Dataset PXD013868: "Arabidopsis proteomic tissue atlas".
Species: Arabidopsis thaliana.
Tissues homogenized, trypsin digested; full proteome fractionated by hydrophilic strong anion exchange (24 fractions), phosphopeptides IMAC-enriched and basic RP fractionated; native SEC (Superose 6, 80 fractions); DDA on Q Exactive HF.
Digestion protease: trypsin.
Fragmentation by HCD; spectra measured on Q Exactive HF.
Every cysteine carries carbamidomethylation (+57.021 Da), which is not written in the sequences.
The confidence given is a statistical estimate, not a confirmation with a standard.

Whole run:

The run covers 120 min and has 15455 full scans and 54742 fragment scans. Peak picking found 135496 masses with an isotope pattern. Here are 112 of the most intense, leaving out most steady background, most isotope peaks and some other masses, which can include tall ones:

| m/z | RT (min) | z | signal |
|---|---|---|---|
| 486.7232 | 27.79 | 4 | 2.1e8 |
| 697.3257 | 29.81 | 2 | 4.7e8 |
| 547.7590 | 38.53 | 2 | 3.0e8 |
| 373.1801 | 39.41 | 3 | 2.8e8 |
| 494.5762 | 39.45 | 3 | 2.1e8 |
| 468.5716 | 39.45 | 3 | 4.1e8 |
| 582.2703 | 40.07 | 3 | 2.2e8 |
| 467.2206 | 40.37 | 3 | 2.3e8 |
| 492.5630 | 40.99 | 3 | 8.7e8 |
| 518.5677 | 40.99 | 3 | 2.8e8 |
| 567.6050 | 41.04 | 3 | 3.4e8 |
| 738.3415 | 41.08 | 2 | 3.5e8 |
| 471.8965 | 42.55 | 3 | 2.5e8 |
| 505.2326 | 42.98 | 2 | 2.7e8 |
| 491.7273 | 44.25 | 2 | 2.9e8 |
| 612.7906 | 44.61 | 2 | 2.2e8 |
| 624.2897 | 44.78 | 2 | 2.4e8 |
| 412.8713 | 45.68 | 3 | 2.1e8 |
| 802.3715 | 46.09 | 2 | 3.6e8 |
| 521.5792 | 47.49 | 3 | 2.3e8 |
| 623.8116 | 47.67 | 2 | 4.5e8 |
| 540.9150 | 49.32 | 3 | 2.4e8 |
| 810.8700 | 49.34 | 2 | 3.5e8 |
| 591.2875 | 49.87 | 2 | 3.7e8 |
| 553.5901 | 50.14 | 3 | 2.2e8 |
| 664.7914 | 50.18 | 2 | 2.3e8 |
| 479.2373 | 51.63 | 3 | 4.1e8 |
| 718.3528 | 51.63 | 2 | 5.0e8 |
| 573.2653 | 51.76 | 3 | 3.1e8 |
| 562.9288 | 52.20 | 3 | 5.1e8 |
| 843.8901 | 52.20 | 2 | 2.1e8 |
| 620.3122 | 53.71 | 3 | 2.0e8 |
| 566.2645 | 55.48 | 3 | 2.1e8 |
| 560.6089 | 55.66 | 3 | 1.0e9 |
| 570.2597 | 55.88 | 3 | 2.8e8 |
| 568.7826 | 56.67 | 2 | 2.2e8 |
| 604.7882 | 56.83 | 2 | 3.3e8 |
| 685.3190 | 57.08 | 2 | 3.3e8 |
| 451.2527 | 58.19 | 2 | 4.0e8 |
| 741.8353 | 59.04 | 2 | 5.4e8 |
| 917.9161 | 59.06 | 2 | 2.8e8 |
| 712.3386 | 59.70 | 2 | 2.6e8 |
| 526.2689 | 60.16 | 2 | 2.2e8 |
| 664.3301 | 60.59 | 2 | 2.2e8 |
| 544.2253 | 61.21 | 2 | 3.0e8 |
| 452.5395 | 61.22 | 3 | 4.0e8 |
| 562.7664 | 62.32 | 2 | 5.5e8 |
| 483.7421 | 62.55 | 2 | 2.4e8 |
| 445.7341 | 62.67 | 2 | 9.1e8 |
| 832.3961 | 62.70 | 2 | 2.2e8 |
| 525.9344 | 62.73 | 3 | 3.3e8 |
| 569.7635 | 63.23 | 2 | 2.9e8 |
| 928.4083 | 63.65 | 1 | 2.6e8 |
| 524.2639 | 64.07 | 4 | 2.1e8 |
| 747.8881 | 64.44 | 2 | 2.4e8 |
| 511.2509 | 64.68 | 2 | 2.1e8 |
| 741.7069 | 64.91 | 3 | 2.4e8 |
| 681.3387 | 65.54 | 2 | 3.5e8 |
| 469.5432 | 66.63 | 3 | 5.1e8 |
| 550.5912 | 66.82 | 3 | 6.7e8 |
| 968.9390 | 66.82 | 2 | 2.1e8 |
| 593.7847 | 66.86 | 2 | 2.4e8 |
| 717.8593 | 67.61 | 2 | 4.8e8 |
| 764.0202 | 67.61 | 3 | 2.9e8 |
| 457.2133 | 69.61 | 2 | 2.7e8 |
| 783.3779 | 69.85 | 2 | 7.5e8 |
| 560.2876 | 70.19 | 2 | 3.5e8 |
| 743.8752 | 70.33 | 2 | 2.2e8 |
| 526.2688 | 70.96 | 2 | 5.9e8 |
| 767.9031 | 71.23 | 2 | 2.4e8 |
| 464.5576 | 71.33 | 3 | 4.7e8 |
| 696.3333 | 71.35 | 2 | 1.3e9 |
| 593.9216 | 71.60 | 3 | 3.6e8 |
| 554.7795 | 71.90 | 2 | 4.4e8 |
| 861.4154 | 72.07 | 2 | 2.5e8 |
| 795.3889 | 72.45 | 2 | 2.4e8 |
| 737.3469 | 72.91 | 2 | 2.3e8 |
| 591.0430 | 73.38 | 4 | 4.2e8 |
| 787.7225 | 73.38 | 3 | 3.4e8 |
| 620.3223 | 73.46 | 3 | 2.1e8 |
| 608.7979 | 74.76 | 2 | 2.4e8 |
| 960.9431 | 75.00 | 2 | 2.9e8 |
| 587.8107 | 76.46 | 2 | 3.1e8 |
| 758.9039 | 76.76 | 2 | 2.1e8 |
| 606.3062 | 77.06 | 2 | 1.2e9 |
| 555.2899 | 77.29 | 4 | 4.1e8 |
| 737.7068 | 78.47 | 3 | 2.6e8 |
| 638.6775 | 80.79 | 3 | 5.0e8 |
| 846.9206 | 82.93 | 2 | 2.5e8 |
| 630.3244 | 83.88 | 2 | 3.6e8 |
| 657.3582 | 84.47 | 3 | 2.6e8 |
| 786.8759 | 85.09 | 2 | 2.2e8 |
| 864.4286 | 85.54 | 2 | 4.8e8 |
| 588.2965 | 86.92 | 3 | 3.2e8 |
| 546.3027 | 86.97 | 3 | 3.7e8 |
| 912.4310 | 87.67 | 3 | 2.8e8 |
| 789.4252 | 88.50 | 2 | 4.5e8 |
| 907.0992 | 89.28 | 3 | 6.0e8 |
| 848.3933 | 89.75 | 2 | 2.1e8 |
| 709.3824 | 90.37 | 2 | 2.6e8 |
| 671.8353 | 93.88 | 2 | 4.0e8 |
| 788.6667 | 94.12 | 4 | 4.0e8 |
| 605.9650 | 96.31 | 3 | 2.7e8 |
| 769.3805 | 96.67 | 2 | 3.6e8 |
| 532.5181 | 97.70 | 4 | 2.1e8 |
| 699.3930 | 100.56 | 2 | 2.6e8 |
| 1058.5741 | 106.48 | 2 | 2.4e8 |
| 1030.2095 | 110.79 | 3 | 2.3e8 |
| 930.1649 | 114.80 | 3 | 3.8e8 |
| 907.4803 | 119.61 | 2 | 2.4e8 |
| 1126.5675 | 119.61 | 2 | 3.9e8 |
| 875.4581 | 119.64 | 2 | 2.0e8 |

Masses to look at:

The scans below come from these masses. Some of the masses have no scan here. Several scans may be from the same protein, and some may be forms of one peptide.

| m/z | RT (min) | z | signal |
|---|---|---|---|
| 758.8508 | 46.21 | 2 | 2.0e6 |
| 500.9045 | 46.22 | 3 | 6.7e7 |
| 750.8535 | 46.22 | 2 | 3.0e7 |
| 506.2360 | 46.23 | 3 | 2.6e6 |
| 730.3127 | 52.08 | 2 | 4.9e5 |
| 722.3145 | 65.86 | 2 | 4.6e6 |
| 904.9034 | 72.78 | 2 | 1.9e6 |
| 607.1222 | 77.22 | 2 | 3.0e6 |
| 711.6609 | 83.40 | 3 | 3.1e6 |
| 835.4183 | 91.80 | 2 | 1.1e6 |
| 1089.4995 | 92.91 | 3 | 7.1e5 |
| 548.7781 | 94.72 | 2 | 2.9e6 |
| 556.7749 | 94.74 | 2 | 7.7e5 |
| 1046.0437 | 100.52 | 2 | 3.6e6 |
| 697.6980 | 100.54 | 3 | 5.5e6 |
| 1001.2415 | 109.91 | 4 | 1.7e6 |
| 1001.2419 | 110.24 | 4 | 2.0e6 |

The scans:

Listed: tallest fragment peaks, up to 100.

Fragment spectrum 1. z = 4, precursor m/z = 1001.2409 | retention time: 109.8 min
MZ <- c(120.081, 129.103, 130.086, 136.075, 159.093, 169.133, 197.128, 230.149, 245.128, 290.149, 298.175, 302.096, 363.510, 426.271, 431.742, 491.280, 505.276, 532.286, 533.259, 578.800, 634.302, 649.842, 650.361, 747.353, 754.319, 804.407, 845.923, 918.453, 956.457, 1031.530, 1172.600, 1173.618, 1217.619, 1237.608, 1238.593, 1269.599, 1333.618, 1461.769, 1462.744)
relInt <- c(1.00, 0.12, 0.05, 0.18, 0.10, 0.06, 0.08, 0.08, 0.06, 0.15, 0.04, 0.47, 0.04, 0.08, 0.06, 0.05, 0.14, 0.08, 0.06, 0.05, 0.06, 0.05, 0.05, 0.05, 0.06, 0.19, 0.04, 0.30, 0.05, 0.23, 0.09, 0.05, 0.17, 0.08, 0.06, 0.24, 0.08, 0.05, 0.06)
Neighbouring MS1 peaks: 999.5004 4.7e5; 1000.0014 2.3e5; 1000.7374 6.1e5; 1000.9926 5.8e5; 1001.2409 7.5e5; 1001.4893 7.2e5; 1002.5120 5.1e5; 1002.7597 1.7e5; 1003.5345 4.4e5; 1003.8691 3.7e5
Putative peptide: AAFPVTKPPGANFYPPDM(+15.99)DKMEFTLWLNGLTEEQK at M+3
P(correct): 45%
Lower-ranked matches: AAFPVTKPPGANFYPPDMDKM(+15.99)EFTLWLNGLTEEQK at M+3 (prob. 45%)
The peaks do not settle the modification site.
Protein: Nudix hydrolase 3 (NUDT3, Q8L831)
Ion assignments for the leading candidate:
120.081	F immonium
129.103	y(1)-H2O
130.086	y(1)-NH3
136.075	Y immonium
159.093	W immonium
169.133	int. PV-CO
197.128	int. PV
230.149	int. TK
245.128	int. FP
290.149	b(3)
298.175	int. PVT
426.271	int. PVTK
533.259	y(4)
634.302	y(5)
649.842	b(13) 2+
804.407	y(7)
845.923	y(14)-NH3 2+
918.453	y(8)
1031.530	y(9)
1217.619	y(10)
1269.599	y(21) 2+
1461.769	b(14)

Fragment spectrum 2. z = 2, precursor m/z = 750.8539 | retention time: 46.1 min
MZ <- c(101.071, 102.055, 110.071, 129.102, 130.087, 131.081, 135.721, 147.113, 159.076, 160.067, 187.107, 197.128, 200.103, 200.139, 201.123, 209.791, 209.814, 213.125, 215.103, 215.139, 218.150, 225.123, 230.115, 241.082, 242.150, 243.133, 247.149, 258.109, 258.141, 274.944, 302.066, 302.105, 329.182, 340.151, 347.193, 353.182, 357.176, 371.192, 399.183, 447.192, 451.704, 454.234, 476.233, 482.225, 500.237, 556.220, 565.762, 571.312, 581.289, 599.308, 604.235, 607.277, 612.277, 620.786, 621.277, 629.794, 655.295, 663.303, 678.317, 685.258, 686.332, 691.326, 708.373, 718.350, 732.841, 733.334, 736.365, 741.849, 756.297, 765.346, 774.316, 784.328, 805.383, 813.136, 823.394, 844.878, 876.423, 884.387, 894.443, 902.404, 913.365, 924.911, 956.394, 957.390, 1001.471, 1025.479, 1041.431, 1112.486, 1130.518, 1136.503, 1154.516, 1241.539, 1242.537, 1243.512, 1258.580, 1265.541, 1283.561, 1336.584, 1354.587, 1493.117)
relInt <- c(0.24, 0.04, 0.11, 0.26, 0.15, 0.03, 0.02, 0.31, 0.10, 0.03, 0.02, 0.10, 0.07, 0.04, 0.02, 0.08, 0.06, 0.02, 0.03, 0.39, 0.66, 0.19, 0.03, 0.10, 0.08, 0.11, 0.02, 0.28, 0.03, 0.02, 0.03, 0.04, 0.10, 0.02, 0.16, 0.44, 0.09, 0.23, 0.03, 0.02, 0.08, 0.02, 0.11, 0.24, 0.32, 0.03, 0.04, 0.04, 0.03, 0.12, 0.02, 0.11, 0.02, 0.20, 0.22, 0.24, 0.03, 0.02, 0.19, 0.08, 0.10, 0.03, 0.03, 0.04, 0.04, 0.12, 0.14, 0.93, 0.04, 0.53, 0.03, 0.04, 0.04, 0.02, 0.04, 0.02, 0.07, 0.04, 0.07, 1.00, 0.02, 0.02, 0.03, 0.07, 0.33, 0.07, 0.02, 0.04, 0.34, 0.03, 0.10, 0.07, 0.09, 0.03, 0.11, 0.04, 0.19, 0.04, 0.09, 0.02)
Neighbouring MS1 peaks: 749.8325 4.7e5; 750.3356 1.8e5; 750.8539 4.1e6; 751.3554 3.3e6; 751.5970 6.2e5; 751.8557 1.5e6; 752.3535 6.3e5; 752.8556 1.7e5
Putative peptide: ELQEVHSAMEEAK
P(correct): 99%
Lower-ranked matches: none
Protein: Nudix hydrolase 3 (NUDT3, Q8L831)
Ion assignments:
101.071	Q immonium
102.055	a(1)
110.071	H immonium
129.102	y(1)-H2O
130.087	y(1)-NH3
131.081	int. SA-CO
147.113	y(1)
159.076	int. SA
200.139	y(2)-H2O
201.123	y(2)-NH3
215.139	a(2)
218.150	y(2)
225.123	b(2)-H2O
230.115	int. QE-CO
242.150	int. LQ
243.133	b(2)
258.109	int. QE
329.182	y(3)-H2O
347.193	y(3)
353.182	b(3)-H2O
357.176	int. QEV
371.192	b(3)
451.704	y(8) 2+
476.233	y(4)
482.225	b(4)-H2O
500.237	b(4)
565.762	y(10) 2+
571.312	a(5)
581.289	b(5)-H2O
599.308	b(5)
607.277	y(5)
620.786	y(11)-H2O 2+
621.277	y(11)-NH3 2+
629.794	y(11) 2+
678.317	y(6)
686.332	y(12) 2+
708.373	a(6)
718.350	b(6)-H2O
736.365	b(6)
741.849	precursor-H2O 2+
765.346	y(7)
805.383	b(7)-H2O
823.394	b(7)
876.423	b(8)-H2O
884.387	y(8)-H2O
894.443	b(8)
902.404	y(8)
1001.471	y(9)
1025.479	b(9)
1130.518	y(10)
1136.503	b(10)-H2O
1154.516	b(10)
1241.539	y(11)-NH3
1242.537	y(11)-NH3 13C
1258.580	y(11)
1265.541	b(11)-H2O
1283.561	b(11)
1336.584	b(12)-H2O
1354.587	b(12)

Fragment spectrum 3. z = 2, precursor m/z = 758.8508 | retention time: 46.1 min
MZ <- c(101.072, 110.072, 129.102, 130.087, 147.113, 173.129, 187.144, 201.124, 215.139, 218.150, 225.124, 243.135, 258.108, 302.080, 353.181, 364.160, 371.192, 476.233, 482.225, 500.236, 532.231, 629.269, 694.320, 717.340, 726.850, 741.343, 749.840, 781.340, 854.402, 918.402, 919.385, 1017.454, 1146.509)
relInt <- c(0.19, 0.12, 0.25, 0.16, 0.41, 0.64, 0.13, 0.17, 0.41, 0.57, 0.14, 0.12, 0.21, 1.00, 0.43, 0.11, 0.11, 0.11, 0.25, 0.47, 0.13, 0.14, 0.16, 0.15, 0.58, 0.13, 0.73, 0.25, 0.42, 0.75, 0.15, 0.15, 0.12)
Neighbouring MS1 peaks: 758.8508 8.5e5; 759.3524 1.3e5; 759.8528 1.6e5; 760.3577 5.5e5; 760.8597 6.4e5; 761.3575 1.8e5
Compared with scan 2, the neutral mass is about 15.99 Da heavier. Shared peaks include that scan's b(2), b(3), b(4), y(1), y(2) and y(4). Shifted by that mass: that scan's y(7) to 781.340, y(8) to 918.402, y(10) to 1146.509.
Putative peptide: ELQEVHSAM(+15.99)EEAK
P(correct): 99%
Lower-ranked matches: none
Protein: Nudix hydrolase 3 (NUDT3, Q8L831)
Ion assignments:
101.072	Q immonium
110.072	H immonium
129.102	y(1)-H2O
130.087	y(1)-NH3
147.113	y(1)
201.124	y(2)-NH3
215.139	a(2)
218.150	y(2)
225.124	b(2)-H2O
243.135	b(2)
258.108	int. QE
353.181	b(3)-H2O
371.192	b(3)
476.233	y(4)
482.225	b(4)-H2O
500.236	b(4)
629.269	y(11)-NH3 2+
717.340	y(7)-CH4SO
726.850	precursor-CH4SO 2+
749.840	precursor-H2O 2+
781.340	y(7)
854.402	y(8)-CH4SO
918.402	y(8)
1146.509	y(10)

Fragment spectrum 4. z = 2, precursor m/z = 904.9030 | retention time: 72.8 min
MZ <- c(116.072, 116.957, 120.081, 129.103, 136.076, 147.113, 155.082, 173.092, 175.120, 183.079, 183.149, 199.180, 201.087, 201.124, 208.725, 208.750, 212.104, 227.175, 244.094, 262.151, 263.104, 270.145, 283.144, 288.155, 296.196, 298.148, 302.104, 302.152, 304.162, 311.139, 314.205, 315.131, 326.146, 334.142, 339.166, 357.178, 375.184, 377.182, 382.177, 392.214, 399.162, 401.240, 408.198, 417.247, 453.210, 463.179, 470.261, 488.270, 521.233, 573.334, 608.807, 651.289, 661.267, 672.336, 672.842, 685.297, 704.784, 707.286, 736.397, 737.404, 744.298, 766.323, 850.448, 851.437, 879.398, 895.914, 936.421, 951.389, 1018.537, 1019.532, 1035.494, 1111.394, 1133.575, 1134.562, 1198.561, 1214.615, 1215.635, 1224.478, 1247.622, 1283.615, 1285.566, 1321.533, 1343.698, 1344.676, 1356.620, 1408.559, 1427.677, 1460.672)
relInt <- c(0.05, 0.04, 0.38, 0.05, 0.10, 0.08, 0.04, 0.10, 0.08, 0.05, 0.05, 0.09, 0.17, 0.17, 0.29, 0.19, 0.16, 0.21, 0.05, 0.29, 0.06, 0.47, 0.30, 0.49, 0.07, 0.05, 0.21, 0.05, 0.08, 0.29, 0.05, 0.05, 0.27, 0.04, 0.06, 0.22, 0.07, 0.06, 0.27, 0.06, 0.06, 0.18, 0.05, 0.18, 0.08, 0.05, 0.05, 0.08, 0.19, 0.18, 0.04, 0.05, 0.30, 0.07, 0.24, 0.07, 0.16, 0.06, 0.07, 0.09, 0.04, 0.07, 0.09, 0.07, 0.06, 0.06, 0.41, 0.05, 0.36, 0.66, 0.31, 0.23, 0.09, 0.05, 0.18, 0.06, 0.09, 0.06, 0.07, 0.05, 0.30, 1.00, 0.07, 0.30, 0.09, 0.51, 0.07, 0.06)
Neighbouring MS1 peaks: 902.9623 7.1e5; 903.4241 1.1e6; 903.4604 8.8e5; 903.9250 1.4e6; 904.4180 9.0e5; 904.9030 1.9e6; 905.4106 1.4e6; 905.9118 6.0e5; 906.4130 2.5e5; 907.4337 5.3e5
Putative peptide: SSILSPLCEDADSGDSR
P(correct): 99%
Lower-ranked matches: none
Protein: Calmodulin-binding transcription activator 2 (CAMTA2, Q6NPP4)
Ion assignments:
175.120	y(1)
262.151	y(2)
270.145	b(3)-H2O
288.155	b(3)
296.196	int. SIL-H2O
314.205	int. SIL
377.182	y(3)
401.240	b(4)
470.261	b(5)-H2O
488.270	b(5)
521.233	y(5)
661.267	y(12) 2+
704.784	y(13) 2+
707.286	y(7)
1111.394	y(10)
1224.478	y(11)
1321.533	y(12)
1408.559	y(13)

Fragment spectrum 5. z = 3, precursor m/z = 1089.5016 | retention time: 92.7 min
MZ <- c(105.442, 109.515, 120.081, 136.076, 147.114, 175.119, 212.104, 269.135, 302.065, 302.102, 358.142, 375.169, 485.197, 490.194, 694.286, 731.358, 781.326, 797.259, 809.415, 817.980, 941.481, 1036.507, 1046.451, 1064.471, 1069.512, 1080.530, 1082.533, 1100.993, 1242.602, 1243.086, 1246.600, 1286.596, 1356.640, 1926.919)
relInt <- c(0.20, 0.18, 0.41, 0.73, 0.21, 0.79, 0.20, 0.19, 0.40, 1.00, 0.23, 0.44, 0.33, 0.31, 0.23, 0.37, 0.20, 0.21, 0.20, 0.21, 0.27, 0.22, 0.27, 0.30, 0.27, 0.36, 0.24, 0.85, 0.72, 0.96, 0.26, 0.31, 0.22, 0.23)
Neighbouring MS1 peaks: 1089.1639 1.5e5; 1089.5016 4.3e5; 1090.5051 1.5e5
Putative peptide: NPYDGFSPSVPSGENLTFGTDNFIEM(+15.99)EKR at M+2
P(correct): 50%
Lower-ranked matches: NPYDGFSPSVPSGEN(+0.98)LTFGTDNFIEM(+15.99)EKR at M+1 (prob. 35%)
The 1 Da shift has two readings: isotope or deamidation.
Protein: UDP-sugar pyrophosphorylase (USP, Q9C5I1)
Ion assignments for the leading candidate:
120.081	F immonium
136.076	Y immonium
175.119	y(1)
212.104	b(2)
358.142	b(3)-NH3
375.169	b(3)
485.197	int. PSGEN
490.194	b(4)
694.286	b(6)
1046.451	b(10)-H2O
1064.471	b(10)
1082.533	y(8)
1242.602	y(22) 2+

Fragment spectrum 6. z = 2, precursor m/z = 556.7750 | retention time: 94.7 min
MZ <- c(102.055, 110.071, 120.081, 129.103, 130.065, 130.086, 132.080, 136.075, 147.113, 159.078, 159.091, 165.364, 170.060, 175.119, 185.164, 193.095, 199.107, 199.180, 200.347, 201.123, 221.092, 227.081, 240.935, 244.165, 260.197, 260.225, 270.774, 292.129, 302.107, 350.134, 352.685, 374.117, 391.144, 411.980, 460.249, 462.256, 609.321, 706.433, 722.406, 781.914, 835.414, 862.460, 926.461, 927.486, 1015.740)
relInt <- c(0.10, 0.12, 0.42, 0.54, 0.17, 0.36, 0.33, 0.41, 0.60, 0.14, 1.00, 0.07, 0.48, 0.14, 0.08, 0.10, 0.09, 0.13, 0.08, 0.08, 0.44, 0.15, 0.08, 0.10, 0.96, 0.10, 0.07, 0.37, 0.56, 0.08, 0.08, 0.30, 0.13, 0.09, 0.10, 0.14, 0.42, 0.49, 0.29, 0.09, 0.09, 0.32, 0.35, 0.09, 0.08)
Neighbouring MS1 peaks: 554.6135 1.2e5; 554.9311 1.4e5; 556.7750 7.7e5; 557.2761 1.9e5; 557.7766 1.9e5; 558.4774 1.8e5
Putative peptide: WGM(+15.99)IFSDIK
P(correct): 99%
Lower-ranked matches: none
Protein: UDP-sugar pyrophosphorylase (USP, Q9C5I1)
Ion assignments:
120.081	F immonium
129.103	y(1)-H2O
130.086	y(1)-NH3
147.113	y(1)
159.091	W immonium
260.197	y(2)
350.134	int. FSD
391.144	b(3)
462.256	y(4)
609.321	y(5)
722.406	y(6)
862.460	y(8)-CH4SO
926.461	y(8)

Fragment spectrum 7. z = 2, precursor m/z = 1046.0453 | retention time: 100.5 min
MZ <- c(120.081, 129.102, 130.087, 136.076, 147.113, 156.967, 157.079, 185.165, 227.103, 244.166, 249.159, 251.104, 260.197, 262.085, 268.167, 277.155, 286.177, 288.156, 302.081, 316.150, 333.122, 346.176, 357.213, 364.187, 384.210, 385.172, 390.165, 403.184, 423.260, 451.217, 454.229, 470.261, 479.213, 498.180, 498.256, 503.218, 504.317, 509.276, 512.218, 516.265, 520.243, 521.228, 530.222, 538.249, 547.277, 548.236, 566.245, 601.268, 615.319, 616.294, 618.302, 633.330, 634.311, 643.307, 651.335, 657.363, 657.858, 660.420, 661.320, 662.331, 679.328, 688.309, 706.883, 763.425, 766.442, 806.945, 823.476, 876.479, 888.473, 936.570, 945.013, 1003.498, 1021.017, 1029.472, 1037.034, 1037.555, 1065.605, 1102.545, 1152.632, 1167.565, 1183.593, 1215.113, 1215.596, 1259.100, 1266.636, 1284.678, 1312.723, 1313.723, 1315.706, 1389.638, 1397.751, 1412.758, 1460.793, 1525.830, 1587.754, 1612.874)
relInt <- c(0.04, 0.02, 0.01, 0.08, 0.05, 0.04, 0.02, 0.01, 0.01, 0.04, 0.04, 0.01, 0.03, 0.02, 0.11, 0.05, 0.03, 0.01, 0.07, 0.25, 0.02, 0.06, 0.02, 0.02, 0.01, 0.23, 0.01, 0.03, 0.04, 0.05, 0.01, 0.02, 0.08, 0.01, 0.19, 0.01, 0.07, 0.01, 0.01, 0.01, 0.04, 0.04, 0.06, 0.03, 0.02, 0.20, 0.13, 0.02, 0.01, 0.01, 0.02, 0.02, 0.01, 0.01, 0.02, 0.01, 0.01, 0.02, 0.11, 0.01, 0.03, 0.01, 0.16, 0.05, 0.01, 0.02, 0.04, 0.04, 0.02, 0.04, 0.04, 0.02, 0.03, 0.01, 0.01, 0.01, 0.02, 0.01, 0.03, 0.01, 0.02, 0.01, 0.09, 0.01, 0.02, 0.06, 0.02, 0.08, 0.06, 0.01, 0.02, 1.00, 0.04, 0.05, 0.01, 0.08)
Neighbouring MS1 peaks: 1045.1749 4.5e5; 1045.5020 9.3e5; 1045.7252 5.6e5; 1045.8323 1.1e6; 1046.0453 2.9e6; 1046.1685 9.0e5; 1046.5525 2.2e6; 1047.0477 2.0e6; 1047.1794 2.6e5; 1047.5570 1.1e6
Putative peptide: SDLYSIPYSEIYRPFLK
P(correct): 99%
Lower-ranked matches: none
Protein: Nudix hydrolase 3 (NUDT3, Q8L831)
Ion assignments:
120.081	F immonium
129.102	y(1)-H2O
130.087	y(1)-NH3
136.076	Y immonium
147.113	y(1)
249.159	int. LY-CO
251.104	int. YS
260.197	y(2)
277.155	int. LY
288.156	a(3)
316.150	b(3)
346.176	int. LYS-H2O
364.187	int. LYS
451.217	a(4)
479.213	b(4)
504.317	y(4)
538.249	a(5)
548.236	b(5)-H2O
566.245	b(5)
651.335	a(6)
660.420	y(5)
661.320	b(6)-H2O
679.328	b(6)
706.883	y(11) 2+
763.425	y(12) 2+
806.945	y(13) 2+
823.476	y(6)
888.473	y(14) 2+
936.570	y(7)
945.013	y(15) 2+
1037.034	precursor-H2O 2+
1065.605	y(8)
1152.632	y(9)
1315.706	y(10)
1412.758	y(11)
1525.830	y(12)
1587.754	b(13)
1612.874	y(13)

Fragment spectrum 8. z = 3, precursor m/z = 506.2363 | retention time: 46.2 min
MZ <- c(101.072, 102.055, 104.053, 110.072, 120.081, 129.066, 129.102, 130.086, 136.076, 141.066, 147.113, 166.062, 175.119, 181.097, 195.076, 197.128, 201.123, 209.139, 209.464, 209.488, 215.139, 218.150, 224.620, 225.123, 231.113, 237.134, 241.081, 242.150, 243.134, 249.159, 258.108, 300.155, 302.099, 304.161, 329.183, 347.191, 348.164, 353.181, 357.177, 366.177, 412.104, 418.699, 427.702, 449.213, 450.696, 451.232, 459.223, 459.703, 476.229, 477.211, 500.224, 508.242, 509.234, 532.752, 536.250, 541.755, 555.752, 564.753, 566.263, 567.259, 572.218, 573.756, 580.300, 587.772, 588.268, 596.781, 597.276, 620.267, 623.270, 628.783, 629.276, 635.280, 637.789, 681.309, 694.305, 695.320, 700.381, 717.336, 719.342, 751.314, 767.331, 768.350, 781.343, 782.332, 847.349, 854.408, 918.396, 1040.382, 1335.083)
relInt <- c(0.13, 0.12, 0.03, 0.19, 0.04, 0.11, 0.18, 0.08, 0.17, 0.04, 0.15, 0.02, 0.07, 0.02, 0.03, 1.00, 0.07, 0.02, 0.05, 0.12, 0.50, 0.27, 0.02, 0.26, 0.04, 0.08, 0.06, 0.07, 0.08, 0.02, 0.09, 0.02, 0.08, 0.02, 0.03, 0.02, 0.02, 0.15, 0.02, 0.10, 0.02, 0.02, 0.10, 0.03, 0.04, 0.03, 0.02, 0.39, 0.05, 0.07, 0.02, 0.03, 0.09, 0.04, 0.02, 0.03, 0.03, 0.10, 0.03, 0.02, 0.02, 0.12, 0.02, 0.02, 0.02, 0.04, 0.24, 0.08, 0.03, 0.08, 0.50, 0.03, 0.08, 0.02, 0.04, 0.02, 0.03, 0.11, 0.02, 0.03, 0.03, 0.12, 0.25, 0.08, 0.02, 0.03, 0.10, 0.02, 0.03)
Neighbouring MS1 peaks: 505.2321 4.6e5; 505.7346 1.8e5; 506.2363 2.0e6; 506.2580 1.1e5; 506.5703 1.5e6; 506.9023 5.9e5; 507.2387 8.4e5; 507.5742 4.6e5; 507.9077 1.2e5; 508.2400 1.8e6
Same neutral mass as scan 3, in a different charge state and at about the same time. Shared peaks include that scan's b(2), y(1), y(2), y(4), y(7) and y(8).
Putative peptide: ELQEVHSAM(+15.99)EEAK
P(correct): 99%
Lower-ranked matches: none
Protein: Nudix hydrolase 3 (NUDT3, Q8L831)
Ion assignments:
101.072	Q immonium
102.055	a(1)
104.053	M immonium
110.072	H immonium
129.102	y(1)-H2O
130.086	y(1)-NH3
147.113	y(1)
201.123	y(2)-NH3
209.139	int. VH-CO
215.139	a(2)
218.150	y(2)
225.123	b(2)-H2O
237.134	int. VH
242.150	int. LQ
243.134	b(2)
258.108	int. QE
329.183	y(3)-H2O
347.191	y(3)
348.164	int. EVH-H2O
353.181	b(3)-H2O
357.177	int. QEV
366.177	int. EVH
427.702	y(8)-CH4SO 2+
450.696	y(8)-H2O 2+
459.703	y(8) 2+
476.229	y(4)
500.224	precursor-H2O 3+
509.234	y(9) 2+
541.755	y(10)-CH4SO 2+
564.753	y(10)-H2O 2+
573.756	y(10) 2+
623.270	y(5)
628.783	y(11)-H2O 2+
629.276	y(11)-NH3 2+
637.789	y(11) 2+
694.305	y(6)
717.336	y(7)-CH4SO
719.342	b(6)-NH3
781.343	y(7)
918.396	y(8)

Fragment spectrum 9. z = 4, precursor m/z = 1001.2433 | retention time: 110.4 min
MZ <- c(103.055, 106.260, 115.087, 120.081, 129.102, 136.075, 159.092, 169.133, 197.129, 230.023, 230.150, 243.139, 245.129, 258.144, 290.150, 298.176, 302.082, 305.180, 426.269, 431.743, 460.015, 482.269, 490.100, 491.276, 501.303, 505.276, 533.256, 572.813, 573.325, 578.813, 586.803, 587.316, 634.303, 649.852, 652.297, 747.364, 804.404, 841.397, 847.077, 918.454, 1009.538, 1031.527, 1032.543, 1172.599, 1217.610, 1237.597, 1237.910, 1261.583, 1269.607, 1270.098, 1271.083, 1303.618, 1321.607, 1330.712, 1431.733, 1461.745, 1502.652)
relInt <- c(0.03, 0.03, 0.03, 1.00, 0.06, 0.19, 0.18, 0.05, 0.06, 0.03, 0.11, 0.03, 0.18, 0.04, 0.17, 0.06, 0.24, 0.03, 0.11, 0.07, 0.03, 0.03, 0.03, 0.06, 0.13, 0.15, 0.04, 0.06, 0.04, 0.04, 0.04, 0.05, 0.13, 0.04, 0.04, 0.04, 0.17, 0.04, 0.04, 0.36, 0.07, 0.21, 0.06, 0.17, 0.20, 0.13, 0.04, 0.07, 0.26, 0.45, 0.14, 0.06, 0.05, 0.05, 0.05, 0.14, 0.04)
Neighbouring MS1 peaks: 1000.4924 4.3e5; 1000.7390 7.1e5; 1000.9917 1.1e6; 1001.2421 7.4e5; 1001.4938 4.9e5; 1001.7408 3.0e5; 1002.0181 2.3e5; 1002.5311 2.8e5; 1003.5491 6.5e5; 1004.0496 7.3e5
Putative peptide: AAFPVTKPPGANFYPPDMDKM(+15.99)EFTLWLNGLTEEQK at M+3
P(correct): 45%
Lower-ranked matches: AAFPVTKPPGANFYPPDM(+15.99)DKMEFTLWLNGLTEEQK at M+3 (prob. 45%)
The peaks do not settle the modification site.
Protein: Nudix hydrolase 3 (NUDT3, Q8L831)
Ion assignments for the leading candidate:
115.087	a(2)
120.081	F immonium
129.102	y(1)-H2O
136.075	Y immonium
159.092	W immonium
169.133	int. PV-CO
197.129	int. PV
230.150	int. TK
245.129	int. FP
258.144	y(2)-NH3
290.150	b(3)
298.176	int. PVT
426.269	int. PVTK
533.256	y(4)
587.316	b(6)
634.303	y(5)
649.852	b(13) 2+
804.404	y(7)
918.454	y(8)
1031.527	y(9)
1217.610	y(10)
1237.597	y(21)-CH4SO 2+
1269.607	y(21) 2+
1270.098	y(21) 2+ 13C
1330.712	y(11)
1431.733	y(12)
1461.745	b(14)

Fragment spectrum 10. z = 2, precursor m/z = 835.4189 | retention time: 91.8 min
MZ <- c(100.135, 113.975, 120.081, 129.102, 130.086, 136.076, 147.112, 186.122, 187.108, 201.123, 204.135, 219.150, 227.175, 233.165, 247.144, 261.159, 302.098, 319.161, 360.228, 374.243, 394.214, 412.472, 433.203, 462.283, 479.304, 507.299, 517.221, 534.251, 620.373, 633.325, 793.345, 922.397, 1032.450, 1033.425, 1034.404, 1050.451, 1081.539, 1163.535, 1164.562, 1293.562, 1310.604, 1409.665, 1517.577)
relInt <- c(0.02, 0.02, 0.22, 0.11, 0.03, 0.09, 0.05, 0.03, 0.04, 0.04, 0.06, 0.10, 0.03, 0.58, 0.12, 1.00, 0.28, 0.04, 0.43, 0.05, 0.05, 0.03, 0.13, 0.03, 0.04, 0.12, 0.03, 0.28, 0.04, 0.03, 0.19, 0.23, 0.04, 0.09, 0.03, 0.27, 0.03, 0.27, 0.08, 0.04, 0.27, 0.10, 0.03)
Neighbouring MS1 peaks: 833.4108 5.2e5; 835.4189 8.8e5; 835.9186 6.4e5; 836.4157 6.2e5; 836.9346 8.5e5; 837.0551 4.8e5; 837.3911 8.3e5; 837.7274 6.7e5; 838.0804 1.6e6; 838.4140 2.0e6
Putative peptide: IFVFLQECVTNDGK
P(correct): 99%
Lower-ranked matches: none
Protein: Nudix hydrolase 3 (NUDT3, Q8L831)
Ion assignments:
120.081	F immonium
129.102	y(1)-H2O
130.086	y(1)-NH3
147.112	y(1)
186.122	y(2)-H2O
187.108	y(2)-NH3
201.123	int. VT
204.135	y(2)
219.150	int. FV-CO
233.165	a(2)
247.144	int. FV
261.159	b(2)
319.161	y(3)
360.228	b(3)
394.214	int. FVF
433.203	y(4)
479.304	a(4)
507.299	b(4)
517.221	y(5)-NH3
534.251	y(5)
620.373	b(5)
633.325	y(6)
793.345	y(7)
922.397	y(8)
1032.450	y(9)-H2O
1033.425	y(9)-NH3
1050.451	y(9)
1163.535	y(10)
1293.562	y(11)-NH3
1310.604	y(11)
1409.665	y(12)

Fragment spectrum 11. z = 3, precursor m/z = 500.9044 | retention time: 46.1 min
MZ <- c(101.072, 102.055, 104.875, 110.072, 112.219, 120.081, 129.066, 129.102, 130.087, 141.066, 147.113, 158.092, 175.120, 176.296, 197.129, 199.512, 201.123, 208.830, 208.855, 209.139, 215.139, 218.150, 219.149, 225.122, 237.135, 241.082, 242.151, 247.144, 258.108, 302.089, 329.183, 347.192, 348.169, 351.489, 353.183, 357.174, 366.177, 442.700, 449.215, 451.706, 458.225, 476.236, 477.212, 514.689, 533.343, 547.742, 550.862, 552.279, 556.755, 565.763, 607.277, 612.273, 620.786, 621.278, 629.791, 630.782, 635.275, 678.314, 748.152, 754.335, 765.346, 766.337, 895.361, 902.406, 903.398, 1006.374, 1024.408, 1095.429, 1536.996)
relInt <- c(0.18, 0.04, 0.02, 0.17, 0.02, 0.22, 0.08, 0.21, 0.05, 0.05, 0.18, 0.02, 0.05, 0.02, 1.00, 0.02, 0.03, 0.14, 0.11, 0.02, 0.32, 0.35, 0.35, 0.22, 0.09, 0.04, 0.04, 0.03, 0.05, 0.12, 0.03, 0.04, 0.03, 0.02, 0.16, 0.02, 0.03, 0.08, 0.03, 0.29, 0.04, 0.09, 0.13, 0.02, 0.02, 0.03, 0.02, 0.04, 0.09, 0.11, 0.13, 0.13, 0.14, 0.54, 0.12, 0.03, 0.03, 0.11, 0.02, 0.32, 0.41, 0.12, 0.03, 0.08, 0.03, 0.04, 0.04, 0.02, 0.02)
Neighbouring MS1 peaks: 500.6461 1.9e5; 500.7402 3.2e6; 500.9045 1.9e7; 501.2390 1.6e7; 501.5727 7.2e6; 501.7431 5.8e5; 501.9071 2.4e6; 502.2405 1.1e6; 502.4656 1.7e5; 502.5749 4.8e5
The same neutral mass as scan 2, at another charge and at about the same time. The peaks in common include scan 2's y(4), y(5), y(6), y(7), y(8), y(8) 2+, y(10) 2+ and y(11) 2+.
Putative peptide: ELQEVHSAMEEAK
P(correct): 99%
Lower-ranked matches: none
Protein: Nudix hydrolase 3 (NUDT3, Q8L831)
Ion assignments:
101.072	Q immonium
102.055	a(1)
110.072	H immonium
129.102	y(1)-H2O
130.087	y(1)-NH3
147.113	y(1)
201.123	y(2)-NH3
209.139	int. VH-CO
215.139	a(2)
218.150	y(2)
225.122	b(2)-H2O
237.135	int. VH
242.151	int. LQ
258.108	int. QE
329.183	y(3)-H2O
347.192	y(3)
348.169	int. EVH-H2O
353.183	b(3)-H2O
366.177	int. EVH
442.700	y(8)-H2O 2+
451.706	y(8) 2+
458.225	y(4)-H2O
476.236	y(4)
556.755	y(10)-H2O 2+
565.763	y(10) 2+
607.277	y(5)
620.786	y(11)-H2O 2+
621.278	y(11)-NH3 2+
629.791	y(11) 2+
678.314	y(6)
765.346	y(7)
902.406	y(8)

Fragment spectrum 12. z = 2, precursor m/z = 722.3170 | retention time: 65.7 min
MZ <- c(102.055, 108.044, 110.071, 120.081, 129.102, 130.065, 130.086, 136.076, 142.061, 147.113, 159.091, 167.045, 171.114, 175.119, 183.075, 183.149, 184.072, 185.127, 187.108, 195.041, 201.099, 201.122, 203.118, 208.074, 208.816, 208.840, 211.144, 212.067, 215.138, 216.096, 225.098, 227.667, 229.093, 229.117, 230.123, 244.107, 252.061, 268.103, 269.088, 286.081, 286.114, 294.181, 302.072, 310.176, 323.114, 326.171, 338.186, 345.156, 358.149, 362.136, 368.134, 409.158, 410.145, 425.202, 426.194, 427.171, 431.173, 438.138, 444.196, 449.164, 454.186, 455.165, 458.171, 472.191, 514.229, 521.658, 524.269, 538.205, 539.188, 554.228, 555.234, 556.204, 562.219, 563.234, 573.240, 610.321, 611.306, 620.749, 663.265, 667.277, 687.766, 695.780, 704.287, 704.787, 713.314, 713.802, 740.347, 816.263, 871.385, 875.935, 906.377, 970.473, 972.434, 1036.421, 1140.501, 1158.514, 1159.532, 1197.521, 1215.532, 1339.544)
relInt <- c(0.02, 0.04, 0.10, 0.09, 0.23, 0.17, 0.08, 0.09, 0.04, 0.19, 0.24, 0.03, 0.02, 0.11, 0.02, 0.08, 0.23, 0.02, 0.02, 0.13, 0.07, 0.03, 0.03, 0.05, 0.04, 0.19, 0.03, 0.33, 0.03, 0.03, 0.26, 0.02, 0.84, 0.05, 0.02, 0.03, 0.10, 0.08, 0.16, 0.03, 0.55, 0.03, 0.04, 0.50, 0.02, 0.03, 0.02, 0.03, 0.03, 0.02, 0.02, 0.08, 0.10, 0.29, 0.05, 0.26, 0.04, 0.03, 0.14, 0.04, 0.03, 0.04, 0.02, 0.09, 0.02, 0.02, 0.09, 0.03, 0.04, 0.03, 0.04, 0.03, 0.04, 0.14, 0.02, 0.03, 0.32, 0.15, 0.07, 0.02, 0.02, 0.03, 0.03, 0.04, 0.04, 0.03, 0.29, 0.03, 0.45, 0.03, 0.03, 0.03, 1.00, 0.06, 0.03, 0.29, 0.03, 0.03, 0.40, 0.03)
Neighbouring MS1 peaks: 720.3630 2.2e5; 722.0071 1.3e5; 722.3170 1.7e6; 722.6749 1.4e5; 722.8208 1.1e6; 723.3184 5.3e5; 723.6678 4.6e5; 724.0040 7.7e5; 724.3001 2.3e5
Putative peptide: NNGWTMESVDYK
P(correct): 99%
Lower-ranked matches: none
Protein: UDP-sugar pyrophosphorylase (USP, Q9C5I1)
Ion assignments:
102.055	E immonium
129.102	y(1)-H2O
130.086	y(1)-NH3
136.076	Y immonium
147.113	y(1)
159.091	W immonium
187.108	int. SV
201.099	a(2)
212.067	b(2)-NH3
229.093	b(2)
244.107	int. GW
268.103	b(3)-H2O
269.088	b(3)-NH3
286.114	b(3)
310.176	y(2)
345.156	int. GWT
358.149	int. NGW
362.136	int. TME
425.202	y(3)
444.196	a(4)
454.186	b(4)-H2O
455.165	b(4)-NH3
472.191	b(4)
524.269	y(4)
555.234	b(5)-H2O
573.240	b(5)
611.306	y(5)
704.287	b(6)
713.314	precursor-H2O 2+
713.802	precursor-NH3 2+
740.347	y(6)
871.385	y(7)
972.434	y(8)
1140.501	y(9)-H2O
1158.514	y(9)
1197.521	y(10)-H2O
1215.532	y(10)

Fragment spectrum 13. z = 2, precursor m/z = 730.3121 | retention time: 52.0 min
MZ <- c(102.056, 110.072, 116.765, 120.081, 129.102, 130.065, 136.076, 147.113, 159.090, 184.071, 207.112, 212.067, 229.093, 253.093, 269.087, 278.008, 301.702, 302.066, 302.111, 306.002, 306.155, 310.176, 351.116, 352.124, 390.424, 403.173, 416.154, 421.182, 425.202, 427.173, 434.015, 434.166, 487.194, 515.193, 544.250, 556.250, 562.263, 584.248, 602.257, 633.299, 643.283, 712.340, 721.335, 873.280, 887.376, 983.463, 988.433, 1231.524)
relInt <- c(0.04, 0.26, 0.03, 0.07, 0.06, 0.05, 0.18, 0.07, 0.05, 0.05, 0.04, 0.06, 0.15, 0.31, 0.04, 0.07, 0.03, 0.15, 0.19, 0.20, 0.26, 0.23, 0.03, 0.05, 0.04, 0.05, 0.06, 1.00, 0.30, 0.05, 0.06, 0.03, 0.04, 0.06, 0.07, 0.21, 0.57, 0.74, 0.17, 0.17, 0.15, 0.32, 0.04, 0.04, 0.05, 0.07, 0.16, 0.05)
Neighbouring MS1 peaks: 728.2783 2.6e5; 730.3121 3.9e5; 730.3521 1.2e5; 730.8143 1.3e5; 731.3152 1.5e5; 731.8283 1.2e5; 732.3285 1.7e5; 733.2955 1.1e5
Relative to scan 12, the neutral mass is about 15.99 Da heavier. The peaks in common include scan 12's b(2), y(1), y(2) and y(3). Shifted by that mass: that scan's y(7) to 887.376, y(8) to 988.433, y(10) to 1231.524.
Putative peptide: NNGWTM(+15.99)ESVDYK
P(correct): 99%
Lower-ranked matches: none
Protein: UDP-sugar pyrophosphorylase (USP, Q9C5I1)
Ion assignments:
102.056	E immonium
129.102	y(1)-H2O
136.076	Y immonium
147.113	y(1)
159.090	W immonium
212.067	b(2)-NH3
229.093	b(2)
269.087	b(3)-NH3
310.176	y(2)
425.202	y(3)
887.376	y(7)
988.433	y(8)
1231.524	y(10)

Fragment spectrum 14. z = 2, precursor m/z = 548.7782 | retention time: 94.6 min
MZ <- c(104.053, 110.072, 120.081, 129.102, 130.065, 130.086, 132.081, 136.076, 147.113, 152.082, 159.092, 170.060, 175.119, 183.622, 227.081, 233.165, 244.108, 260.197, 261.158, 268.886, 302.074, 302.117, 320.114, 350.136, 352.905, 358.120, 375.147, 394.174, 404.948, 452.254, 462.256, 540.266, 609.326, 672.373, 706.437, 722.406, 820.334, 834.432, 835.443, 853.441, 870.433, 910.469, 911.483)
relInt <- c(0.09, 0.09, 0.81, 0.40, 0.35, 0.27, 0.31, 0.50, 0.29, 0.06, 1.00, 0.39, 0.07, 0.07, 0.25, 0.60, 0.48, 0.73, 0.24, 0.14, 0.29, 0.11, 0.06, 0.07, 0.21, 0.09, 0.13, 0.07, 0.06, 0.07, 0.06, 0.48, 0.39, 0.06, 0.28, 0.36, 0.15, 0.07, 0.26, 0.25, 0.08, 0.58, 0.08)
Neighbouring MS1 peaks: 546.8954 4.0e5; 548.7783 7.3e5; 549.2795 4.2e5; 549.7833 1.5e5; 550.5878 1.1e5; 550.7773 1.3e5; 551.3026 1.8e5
Against scan 6, this peptide measures about 15.99 Da lighter. Recurring here: that scan's y(1), y(2), y(4), y(5) and y(6). Moved by the same mass: that scan's b(3) to 375.147, y(8) to 910.469.
Putative peptide: WGMIFSDIK
P(correct): 99%
Lower-ranked matches: none
Protein: UDP-sugar pyrophosphorylase (USP, Q9C5I1)
Ion assignments:
104.053	M immonium
120.081	F immonium
129.102	y(1)-H2O
130.086	y(1)-NH3
147.113	y(1)
159.092	W immonium
233.165	int. IF-CO
244.108	b(2)
260.197	y(2)
261.158	int. IF
350.136	int. FSD
375.147	b(3)
462.256	y(4)
540.266	precursor-NH3 2+
609.326	y(5)
722.406	y(6)
835.443	y(7)-H2O
853.441	y(7)
910.469	y(8)

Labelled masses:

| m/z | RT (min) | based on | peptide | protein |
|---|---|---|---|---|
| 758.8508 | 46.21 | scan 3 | ELQEVHSAM(+15.99)EEAK | NUDT3 |
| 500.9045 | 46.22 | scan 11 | ELQEVHSAMEEAK | NUDT3 |
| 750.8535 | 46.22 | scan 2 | ELQEVHSAMEEAK | NUDT3 |
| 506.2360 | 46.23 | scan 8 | ELQEVHSAM(+15.99)EEAK | NUDT3 |
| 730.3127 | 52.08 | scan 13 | NNGWTM(+15.99)ESVDYK | USP |
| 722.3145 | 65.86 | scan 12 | NNGWTMESVDYK | USP |
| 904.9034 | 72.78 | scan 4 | SSILSPLCEDADSGDSR | CAMTA2 |
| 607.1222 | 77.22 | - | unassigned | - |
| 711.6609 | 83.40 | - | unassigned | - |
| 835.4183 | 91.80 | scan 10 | IFVFLQECVTNDGK | NUDT3 |
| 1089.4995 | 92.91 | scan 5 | NPYDGFSPSVPSGENLTFGTDNFIEM(+15.99)EKR at M+2 (uncertain) | USP |
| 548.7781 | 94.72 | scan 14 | WGMIFSDIK | USP |
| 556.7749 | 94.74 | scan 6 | WGM(+15.99)IFSDIK | USP |
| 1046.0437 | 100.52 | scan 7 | SDLYSIPYSEIYRPFLK | NUDT3 |
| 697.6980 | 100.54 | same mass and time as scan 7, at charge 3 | SDLYSIPYSEIYRPFLK | NUDT3 |
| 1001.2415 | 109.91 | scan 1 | AAFPVTKPPGANFYPPDM(+15.99)DKMEFTLWLNGLTEEQK at M+3 (site uncertain) | NUDT3 |
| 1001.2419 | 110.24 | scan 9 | AAFPVTKPPGANFYPPDMDKM(+15.99)EFTLWLNGLTEEQK at M+3 (site uncertain) | NUDT3 |

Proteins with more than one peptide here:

- Scans 1, 2, 3, 7, 8, 9, 10 and 11: 4 peptides of Nudix hydrolase 3 (NUDT3, Q8L831). These scans cover residues 101-114, 314-348, 384-400 and 617-629 of its 772 residues.
- Scans 5, 6, 12, 13 and 14: 3 peptides of UDP-sugar pyrophosphorylase (USP, Q9C5I1). These scans cover residues 93-121, 509-517 and 568-579 of its 614 residues.